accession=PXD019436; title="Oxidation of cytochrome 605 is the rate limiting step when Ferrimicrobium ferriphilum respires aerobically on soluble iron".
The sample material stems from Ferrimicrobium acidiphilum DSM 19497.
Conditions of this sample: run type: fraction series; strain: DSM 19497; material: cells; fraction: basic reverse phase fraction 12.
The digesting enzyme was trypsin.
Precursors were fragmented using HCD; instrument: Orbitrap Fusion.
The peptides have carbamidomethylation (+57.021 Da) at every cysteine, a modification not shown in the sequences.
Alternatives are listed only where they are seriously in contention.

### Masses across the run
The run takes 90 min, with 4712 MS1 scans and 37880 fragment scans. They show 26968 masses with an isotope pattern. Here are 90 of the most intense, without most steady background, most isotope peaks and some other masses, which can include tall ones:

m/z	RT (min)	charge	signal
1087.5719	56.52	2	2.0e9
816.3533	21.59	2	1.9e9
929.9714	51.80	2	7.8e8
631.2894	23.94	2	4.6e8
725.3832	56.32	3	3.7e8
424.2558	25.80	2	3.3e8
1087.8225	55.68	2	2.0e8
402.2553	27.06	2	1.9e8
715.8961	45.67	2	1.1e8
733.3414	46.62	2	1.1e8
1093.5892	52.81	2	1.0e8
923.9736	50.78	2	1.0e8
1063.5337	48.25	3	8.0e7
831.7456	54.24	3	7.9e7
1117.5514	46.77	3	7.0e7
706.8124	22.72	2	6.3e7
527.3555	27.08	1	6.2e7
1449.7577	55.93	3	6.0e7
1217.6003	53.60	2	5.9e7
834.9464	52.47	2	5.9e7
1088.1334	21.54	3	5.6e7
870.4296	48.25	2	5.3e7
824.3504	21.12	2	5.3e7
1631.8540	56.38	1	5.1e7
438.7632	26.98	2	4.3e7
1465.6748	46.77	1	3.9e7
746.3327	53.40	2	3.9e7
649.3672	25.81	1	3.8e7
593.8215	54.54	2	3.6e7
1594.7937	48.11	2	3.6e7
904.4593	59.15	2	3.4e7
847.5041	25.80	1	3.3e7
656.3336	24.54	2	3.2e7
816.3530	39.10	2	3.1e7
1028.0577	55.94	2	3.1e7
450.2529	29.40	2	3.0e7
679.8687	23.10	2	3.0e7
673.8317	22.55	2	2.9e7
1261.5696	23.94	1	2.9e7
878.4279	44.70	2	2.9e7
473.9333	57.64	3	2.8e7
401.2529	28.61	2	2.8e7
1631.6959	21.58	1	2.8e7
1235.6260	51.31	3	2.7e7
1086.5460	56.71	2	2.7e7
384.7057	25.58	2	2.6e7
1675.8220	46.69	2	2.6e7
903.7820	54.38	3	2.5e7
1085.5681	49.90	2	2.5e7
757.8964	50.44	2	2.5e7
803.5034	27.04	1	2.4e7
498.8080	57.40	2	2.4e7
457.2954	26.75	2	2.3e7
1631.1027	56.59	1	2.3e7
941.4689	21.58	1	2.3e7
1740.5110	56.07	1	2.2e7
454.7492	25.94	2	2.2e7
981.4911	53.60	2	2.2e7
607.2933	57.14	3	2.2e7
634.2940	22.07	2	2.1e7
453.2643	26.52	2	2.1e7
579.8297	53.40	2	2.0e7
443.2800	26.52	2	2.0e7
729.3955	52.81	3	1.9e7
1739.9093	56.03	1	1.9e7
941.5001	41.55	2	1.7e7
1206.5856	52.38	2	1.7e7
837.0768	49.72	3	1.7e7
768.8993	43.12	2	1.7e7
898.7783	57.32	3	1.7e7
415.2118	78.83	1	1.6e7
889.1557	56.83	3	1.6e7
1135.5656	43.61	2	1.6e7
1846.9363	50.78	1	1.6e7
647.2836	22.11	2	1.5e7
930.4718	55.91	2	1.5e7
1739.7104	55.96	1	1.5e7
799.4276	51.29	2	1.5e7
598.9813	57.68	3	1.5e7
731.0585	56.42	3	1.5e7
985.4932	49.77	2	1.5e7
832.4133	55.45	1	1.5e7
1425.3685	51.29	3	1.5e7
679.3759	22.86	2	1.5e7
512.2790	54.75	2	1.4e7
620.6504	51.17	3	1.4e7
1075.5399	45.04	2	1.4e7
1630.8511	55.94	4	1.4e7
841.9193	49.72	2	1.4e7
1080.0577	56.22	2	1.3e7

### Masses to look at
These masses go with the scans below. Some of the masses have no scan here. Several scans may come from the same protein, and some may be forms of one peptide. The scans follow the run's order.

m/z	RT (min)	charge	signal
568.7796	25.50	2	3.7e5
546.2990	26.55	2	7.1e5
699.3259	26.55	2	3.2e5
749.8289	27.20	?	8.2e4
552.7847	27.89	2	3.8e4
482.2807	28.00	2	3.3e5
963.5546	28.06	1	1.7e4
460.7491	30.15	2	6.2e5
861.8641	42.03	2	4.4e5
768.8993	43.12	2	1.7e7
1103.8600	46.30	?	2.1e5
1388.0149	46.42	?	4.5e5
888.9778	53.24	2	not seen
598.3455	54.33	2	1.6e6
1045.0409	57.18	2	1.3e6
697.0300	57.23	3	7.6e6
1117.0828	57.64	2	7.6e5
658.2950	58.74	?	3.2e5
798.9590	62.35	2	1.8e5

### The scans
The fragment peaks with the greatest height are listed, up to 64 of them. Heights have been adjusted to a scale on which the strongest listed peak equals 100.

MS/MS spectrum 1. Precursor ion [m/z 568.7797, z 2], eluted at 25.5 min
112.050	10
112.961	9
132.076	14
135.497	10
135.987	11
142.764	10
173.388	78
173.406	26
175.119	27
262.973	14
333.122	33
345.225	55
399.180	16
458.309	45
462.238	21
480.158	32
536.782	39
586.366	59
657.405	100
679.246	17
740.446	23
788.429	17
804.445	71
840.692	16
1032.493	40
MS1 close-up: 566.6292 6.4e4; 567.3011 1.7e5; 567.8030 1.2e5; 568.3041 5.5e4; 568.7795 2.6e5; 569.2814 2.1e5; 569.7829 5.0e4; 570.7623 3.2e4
Assignments: 175.119 -> y1 +R; 345.225 -> y3 +AV; 458.309 -> y4 +I; 586.366 -> y5 +Q; 657.405 -> y6 +A; 804.445 -> y7 +M[Oxidation]; 333.122 -> b2 +NW[Dioxidation]; 480.158 -> b3 +M[Oxidation]; 679.246 -> b5 +AQ; 740.446 -> y7-CH4SO; 536.782 -> precursor-CH4SO++
Assignment: NW[Dioxidation]M[Oxidation]AQIAVR, 90%

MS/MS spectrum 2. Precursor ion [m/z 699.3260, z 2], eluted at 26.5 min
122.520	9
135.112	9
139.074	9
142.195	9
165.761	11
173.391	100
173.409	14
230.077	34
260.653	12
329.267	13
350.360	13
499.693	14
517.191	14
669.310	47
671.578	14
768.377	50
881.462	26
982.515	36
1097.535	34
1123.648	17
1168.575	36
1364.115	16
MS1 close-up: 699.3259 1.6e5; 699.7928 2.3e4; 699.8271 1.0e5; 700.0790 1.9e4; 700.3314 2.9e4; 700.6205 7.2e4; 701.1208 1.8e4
Assignments: 669.310 -> y5; 768.377 -> y6 +V; 881.462 -> y7 +L; 982.515 -> y8 +T; 1097.535 -> y9 +D; 1168.575 -> y10 +A; 230.077 -> b2 +NN[Deamidated]; 517.191 -> b5 +ADT
Assignment: NN[Deamidated]ADTLVYQ[Deamidated]TEK, 55%; N[Deamidated]NADTLVYQ[Deamidated]TEK, 45%
Same sequence; the site is what is uncertain.

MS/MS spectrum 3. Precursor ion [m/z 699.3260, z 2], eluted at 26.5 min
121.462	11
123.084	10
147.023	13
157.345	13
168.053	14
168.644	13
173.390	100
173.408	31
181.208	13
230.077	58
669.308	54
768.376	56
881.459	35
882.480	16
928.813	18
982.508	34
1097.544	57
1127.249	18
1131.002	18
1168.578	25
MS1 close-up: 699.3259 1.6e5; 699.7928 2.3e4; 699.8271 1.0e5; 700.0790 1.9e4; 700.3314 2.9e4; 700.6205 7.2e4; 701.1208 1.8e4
Assignments: 669.308 -> y5; 768.376 -> y6 +V; 881.459 -> y7 +L; 982.508 -> y8 +T; 1097.544 -> y9 +D; 1168.578 -> y10 +A; 230.077 -> b2 +N[Deamidated]N
Assignment: N[Deamidated]NADTLVYQ[Deamidated]TEK, 55%; NN[Deamidated]ADTLVYQ[Deamidated]TEK, 40%
Same sequence; the site is what is uncertain.

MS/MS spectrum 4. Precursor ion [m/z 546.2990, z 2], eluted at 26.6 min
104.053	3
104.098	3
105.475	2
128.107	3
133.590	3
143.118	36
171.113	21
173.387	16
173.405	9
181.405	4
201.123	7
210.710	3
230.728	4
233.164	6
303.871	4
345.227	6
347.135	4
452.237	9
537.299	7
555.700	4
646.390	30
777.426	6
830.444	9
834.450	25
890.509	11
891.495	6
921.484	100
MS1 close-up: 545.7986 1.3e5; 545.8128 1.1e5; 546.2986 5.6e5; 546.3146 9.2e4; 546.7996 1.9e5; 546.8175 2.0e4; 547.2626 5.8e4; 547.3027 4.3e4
Assignments: 345.227 -> y3 +VAR; 646.390 -> y6 +TSL; 777.426 -> y7 +M; 834.450 -> y8 +G; 921.484 -> y9 +S; 171.113 -> b2 +AV; 452.237 -> y9-H2O++; 143.118 -> a2; 537.299 -> precursor-H2O++; 201.123 -> internal SL; 104.053 -> immonium M
Assignment: AVSGMTSLVAR, 99%

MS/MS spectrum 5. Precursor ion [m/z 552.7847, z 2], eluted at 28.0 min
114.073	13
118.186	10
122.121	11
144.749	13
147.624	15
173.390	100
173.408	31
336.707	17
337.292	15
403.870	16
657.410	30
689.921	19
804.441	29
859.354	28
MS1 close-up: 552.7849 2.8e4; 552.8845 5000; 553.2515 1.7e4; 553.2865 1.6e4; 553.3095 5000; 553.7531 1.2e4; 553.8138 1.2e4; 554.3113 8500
Assignments: 657.410 -> y6; 804.441 -> y7 +M[Oxidation]
Assignment: NWM[Oxidation]AQIAVR, 90%

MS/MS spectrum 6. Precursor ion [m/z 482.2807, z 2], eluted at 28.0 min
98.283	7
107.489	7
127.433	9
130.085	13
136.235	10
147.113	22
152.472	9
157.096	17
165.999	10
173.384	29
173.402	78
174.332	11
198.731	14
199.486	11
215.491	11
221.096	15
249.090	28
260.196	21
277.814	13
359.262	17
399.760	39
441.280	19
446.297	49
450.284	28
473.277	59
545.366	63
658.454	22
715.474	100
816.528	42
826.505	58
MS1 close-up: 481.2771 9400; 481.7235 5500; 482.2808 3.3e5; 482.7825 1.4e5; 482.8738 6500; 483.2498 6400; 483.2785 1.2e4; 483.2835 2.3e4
Assignments: 147.113 -> y1 +K; 260.196 -> y2 +L; 359.262 -> y3 +V; 446.297 -> y4 +S; 545.366 -> y5 +V; 658.454 -> y6 +L; 715.474 -> y7 +G; 816.528 -> y8 +T; 249.090 -> b2 +M[Oxidation]T; 130.085 -> y1-NH3; 399.760 -> y8-H2O++; 221.096 -> a2; 450.284 -> precursor-CH4SO++; 473.277 -> precursor-H2O++
Assignment: M[Oxidation]TGLVSVLK, 99%

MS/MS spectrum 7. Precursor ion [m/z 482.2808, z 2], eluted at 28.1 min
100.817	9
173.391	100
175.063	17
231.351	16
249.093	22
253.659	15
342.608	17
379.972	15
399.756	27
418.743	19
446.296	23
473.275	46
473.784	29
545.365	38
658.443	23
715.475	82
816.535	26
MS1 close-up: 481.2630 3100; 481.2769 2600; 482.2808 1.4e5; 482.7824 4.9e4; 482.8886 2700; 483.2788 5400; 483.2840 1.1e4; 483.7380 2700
Same precursor as scan 6 and at about the same time. Recurring here: that scan's b2, y4, y5, y6, y7 and y8.
Assignments: 446.296 -> y4; 545.365 -> y5 +V; 658.443 -> y6 +L; 715.475 -> y7 +G; 816.535 -> y8 +T; 249.093 -> b2 +M[Oxidation]T; 399.756 -> y8-H2O++; 473.275 -> precursor-H2O++
Assignment: M[Oxidation]TGLVSVLK, 99%

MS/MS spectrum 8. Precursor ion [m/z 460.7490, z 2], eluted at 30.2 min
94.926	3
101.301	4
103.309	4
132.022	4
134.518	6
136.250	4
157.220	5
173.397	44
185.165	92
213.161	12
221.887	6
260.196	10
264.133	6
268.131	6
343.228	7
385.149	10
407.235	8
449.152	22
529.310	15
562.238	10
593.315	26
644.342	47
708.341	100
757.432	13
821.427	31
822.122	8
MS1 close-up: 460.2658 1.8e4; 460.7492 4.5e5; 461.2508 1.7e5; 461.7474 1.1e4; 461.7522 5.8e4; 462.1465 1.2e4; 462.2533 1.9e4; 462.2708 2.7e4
Assignments: 260.196 -> y2 +IK; 407.235 -> y3 +M[Oxidation]; 593.315 -> y4 +W; 708.341 -> y5 +D; 821.427 -> y6 +I; 213.161 -> b2 +VI; 644.342 -> y5-CH4SO; 757.432 -> y6-CH4SO; 185.165 -> a2; 449.152 -> internal DWM[Oxidation]; 562.238 -> internal IDWM[Oxidation]
Assignment: VIDWM[Oxidation]IK, 99%

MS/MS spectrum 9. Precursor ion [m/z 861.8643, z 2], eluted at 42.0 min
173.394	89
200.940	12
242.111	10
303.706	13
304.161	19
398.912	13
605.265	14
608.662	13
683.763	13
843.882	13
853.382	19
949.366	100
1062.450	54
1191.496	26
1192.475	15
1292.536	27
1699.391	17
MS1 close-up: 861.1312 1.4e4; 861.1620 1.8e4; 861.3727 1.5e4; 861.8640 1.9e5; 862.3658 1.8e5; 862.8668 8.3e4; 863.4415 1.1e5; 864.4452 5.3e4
Assignments: 304.161 -> y2 +Q[Deamidated]R; 605.265 -> y4 +WD; 949.366 -> y8; 1062.450 -> y9 +L; 1191.496 -> y10 +Q[Deamidated]; 1292.536 -> y11 +T; 242.111 -> b3-H2O
Assignment: STAGNTQ[Deamidated]LGGDDWDQ[Deamidated]R, 90%

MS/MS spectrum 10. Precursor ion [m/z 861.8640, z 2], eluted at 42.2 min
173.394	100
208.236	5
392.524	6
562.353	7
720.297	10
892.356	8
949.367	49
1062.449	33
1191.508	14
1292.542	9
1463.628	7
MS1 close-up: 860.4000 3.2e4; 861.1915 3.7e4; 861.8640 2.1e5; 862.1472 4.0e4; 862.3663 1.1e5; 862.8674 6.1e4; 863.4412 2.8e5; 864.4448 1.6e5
Same precursor as scan 9 and at about the same time. Recurring here: scan 9's y8, y9, y10 and y11.
Assignments: 720.297 -> y5; 892.356 -> y7 +GD; 949.367 -> y8 +G; 1062.449 -> y9 +L; 1191.508 -> y10 +Q[Deamidated]; 1292.542 -> y11 +T
Assignment: STAGNTQ[Deamidated]LGGDDWDQ[Deamidated]R, 90%

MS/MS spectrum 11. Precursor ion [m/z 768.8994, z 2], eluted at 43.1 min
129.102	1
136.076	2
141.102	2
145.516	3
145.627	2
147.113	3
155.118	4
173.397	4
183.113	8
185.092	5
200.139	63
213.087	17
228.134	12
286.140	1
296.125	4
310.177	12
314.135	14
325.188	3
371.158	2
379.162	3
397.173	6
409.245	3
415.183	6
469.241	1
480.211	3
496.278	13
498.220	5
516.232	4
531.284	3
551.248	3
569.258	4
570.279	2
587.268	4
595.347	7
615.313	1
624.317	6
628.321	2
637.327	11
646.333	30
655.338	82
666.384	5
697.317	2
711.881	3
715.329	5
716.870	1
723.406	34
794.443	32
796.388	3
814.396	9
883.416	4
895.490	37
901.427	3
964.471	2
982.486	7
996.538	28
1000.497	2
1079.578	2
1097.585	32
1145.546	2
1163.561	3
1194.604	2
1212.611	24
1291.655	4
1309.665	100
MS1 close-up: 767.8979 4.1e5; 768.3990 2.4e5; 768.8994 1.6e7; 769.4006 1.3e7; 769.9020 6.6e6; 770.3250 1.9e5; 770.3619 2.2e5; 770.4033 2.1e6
Assignments: nothing assigned
Assignment: no confident match

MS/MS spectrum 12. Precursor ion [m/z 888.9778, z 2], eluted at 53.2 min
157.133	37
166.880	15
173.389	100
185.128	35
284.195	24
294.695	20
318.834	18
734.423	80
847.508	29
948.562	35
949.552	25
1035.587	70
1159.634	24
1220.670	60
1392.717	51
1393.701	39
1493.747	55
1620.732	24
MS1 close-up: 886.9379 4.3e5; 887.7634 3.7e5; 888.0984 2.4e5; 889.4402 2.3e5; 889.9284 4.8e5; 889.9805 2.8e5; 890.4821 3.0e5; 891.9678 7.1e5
Assignments: 734.423 -> y7; 847.508 -> y8 +L; 948.562 -> y9 +T; 1035.587 -> y10 +S; 1220.670 -> y12 +GQ; 1392.717 -> y14 +GD; 185.128 -> b2 +AI; 284.195 -> b3 +V; 157.133 -> a2
Assignment: AIVTGDGQSTLGALQAFK, 90%

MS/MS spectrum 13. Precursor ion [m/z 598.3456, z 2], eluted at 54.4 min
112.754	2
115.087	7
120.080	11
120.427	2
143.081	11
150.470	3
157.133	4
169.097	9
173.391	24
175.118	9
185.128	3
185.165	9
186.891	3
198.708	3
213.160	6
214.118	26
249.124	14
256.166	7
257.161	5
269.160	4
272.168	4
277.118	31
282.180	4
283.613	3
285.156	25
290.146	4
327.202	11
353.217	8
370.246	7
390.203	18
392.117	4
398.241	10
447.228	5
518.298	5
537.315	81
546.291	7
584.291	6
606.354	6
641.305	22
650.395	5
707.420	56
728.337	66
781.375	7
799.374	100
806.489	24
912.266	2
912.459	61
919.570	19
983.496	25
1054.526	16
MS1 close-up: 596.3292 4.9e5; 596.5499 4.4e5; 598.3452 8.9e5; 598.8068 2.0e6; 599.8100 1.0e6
Assignments: 175.118 -> y1 +R; 272.168 -> y2 +P; 537.315 -> y5 +PPA; 269.160 -> y5++; 650.395 -> y6 +I; 707.420 -> y7 +G; 806.489 -> y8 +V; 919.570 -> y9 +L; 277.118 -> b2 +FQ[Deamidated]; 390.203 -> b3 +L; 546.291 -> b5 +VG; 249.124 -> a2; 518.298 -> a5; 120.080 -> immonium F
Assignment: FQ[Deamidated]LVGIPPAPR, 99%

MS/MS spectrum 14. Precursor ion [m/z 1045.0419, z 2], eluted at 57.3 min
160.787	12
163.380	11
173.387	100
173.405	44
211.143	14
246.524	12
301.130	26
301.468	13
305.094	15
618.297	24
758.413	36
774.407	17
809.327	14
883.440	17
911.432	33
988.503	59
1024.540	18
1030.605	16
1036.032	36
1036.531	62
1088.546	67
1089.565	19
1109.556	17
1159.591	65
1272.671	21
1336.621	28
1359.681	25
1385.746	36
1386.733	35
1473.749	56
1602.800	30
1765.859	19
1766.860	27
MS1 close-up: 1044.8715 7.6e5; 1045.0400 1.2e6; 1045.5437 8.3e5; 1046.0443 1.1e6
Assignments: 618.297 -> y5; 774.407 -> y6 +R; 1088.546 -> y10; 1159.591 -> y11 +A; 1272.671 -> y12 +L; 1359.681 -> y13 +S; 1473.749 -> y14 +N; 1602.800 -> y15 +E; 1765.859 -> y16 +Y; 883.440 -> y16++; 988.503 -> y18++ +PL; 211.143 -> b2 +LP; 1036.032 -> precursor-H2O++; 1036.531 -> precursor-NH3++; 1766.860 -> y16 M+1
Assignment: LPLYENSLAGGSLRPVCDK, 99%

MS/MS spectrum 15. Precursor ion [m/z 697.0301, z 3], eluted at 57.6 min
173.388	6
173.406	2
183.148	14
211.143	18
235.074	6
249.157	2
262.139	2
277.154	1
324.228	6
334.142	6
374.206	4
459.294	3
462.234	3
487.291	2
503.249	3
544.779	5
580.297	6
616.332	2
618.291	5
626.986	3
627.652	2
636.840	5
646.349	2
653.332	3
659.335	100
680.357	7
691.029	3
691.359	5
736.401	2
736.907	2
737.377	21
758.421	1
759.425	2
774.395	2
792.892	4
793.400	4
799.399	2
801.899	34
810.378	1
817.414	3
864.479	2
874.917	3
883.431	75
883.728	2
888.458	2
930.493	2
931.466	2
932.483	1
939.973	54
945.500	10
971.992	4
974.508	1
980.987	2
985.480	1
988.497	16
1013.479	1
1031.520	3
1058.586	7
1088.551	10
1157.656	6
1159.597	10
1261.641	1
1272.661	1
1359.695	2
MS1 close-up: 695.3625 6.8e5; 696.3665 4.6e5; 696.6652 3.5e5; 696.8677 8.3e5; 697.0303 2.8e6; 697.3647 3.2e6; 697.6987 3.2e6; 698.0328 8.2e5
Same neutral mass as scan 14, in a different charge state and at about the same time. Recurring here: that scan's y5, y6, y10, y11, y12, y13, y16++ and y18++.
Assignments: 262.139 -> y2 +DK; 618.291 -> y5 +PVC; 774.395 -> y6 +R; 974.508 -> y8 +SL; 1031.520 -> y9 +G; 1088.551 -> y10 +G; 544.779 -> y10++; 1159.597 -> y11 +A; 580.297 -> y11++; 1272.661 -> y12 +L; 636.840 -> y12++; 1359.695 -> y13 +S; 680.357 -> y13++; 737.377 -> y14++ +N; 801.899 -> y15++ +E; 883.431 -> y16++ +Y; 939.973 -> y17++ +L; 626.986 -> y17+++; 988.497 -> y18++ +P; 659.335 -> y18+++; 211.143 -> b2 +LP; 324.228 -> b3 +L; 487.291 -> b4 +Y; 616.332 -> b5 +E; 817.414 -> b7 +NS; 930.493 -> b8 +L; 736.401 -> b14++; 971.992 -> b18++; 792.892 -> y15-H2O++; 874.917 -> y16-NH3++; 931.466 -> y17-NH3++; 799.399 -> b7-H2O; 183.148 -> a2; 459.294 -> a4; 691.029 -> precursor-H2O+++; 691.359 -> precursor-NH3+++; 249.157 -> internal LY-CO; 277.154 -> internal LY; 374.206 -> internal PLY; 503.249 -> internal PLYE; 736.907 -> b14++ M+1; 793.400 -> y15-H2O++ M+1
Assignment: LPLYENSLAGGSLRPVCDK, 99%

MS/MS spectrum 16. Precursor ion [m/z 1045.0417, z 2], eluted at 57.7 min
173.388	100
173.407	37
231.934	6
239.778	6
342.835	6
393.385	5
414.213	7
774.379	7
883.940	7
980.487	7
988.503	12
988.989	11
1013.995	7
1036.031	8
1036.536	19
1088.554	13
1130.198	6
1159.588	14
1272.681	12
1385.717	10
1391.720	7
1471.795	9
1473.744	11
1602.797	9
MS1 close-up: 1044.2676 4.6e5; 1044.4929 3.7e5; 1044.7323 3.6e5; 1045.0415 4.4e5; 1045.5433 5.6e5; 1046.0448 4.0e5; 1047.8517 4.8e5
The same neutral mass as scan 15, at another charge and at about the same time. Shared peaks include that scan's y10, y11, y12 and y18++.
Assignments: 1088.554 -> y10; 1159.588 -> y11 +A; 1272.681 -> y12 +L; 1473.744 -> y14 +NS; 1602.797 -> y15 +E; 988.503 -> y18++ +PLY; 1471.795 -> b14; 1036.031 -> precursor-H2O++; 1036.536 -> precursor-NH3++
Assignment: LPLYENSLAGGSLRPVCDK, 90%

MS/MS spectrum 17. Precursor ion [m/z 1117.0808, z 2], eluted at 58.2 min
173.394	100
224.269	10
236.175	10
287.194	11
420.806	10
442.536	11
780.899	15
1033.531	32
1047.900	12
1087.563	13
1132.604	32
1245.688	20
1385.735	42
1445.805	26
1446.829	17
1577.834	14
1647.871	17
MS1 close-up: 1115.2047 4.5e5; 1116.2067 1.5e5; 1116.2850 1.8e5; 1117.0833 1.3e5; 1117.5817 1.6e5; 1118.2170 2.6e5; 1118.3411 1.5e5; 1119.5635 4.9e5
Assignments: 1033.531 -> y9; 1132.604 -> y10 +V; 1245.688 -> y11 +I; 1445.805 -> y13 +SL; 1647.871 -> y15 +AM
Assignment: GLSEAQAMSLIVN[Deamidated]GFIEPVTR, 65%

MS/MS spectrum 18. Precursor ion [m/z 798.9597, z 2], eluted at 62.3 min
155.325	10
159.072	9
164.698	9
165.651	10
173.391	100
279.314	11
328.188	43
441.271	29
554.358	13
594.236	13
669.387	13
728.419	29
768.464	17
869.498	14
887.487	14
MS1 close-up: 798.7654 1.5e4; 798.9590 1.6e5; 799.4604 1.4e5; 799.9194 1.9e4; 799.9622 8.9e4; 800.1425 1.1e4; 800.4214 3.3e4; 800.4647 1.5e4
Assignments: 728.419 -> y7; 328.188 -> b3 +DVL; 441.271 -> b4 +L; 554.358 -> b5 +L; 669.387 -> b6 +D; 768.464 -> b7 +V; 869.498 -> b8 +T
Assignment: DVLLLDVTPLSLGIE, 90%

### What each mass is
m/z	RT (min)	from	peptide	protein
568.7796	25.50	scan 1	NW[Dioxidation]M[Oxidation]AQIAVR	Periplasmic binding protein domain-containing protein (A0A0D8FQN3)
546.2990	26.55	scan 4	AVSGMTSLVAR	Periplasmic binding protein domain-containing protein (A0A0D8FQN3)
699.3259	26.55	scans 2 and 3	N[Deamidated]NADTLVYQ[Deamidated]TEK (site uncertain)	dnaK
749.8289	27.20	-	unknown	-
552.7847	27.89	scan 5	NWM[Oxidation]AQIAVR	Periplasmic binding protein domain-containing protein (A0A0D8FQN3)
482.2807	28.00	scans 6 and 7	M[Oxidation]TGLVSVLK	Periplasmic binding protein domain-containing protein (A0A0D8FQN3)
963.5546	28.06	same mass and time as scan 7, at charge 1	M[Oxidation]TGLVSVLK	Periplasmic binding protein domain-containing protein (A0A0D8FQN3)
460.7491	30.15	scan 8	VIDWM[Oxidation]IK	dnaK
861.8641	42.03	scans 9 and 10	STAGNTQ[Deamidated]LGGDDWDQ[Deamidated]R	dnaK
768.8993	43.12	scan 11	unknown	-
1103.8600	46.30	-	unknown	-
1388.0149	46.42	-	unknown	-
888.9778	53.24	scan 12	AIVTGDGQSTLGALQAFK	Periplasmic binding protein domain-containing protein (A0A0D8FQN3)
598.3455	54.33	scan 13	FQ[Deamidated]LVGIPPAPR	dnaK
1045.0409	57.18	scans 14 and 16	LPLYENSLAGGSLRPVCDK	Periplasmic binding protein domain-containing protein (A0A0D8FQN3)
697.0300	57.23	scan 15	LPLYENSLAGGSLRPVCDK	Periplasmic binding protein domain-containing protein (A0A0D8FQN3)
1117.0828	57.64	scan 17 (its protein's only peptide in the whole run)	GLSEAQAMSLIVN[Deamidated]GFIEPVTR (uncertain)	sufB, if the peptide is right (rests on one peptide)
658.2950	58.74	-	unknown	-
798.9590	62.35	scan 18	DVLLLDVTPLSLGIE	dnaK

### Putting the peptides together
- Scans 1, 4, 5, 6, 7, 12, 14, 15 and 16: 5 peptides of Periplasmic binding protein domain-containing protein (FEAC_28220, A0A0D8FQN3). These scans cover residues 116-126, 216-224, 268-285, 325-333 and 352-370 of its 398 residues.
- Scans 2, 3, 8, 9, 10, 13 and 18: 5 peptides of Chaperone protein DnaK (dnaK, A0A0D8FY77). These scans cover residues 192-214, 360-374, 429-439 and 509-520 of its 618 residues.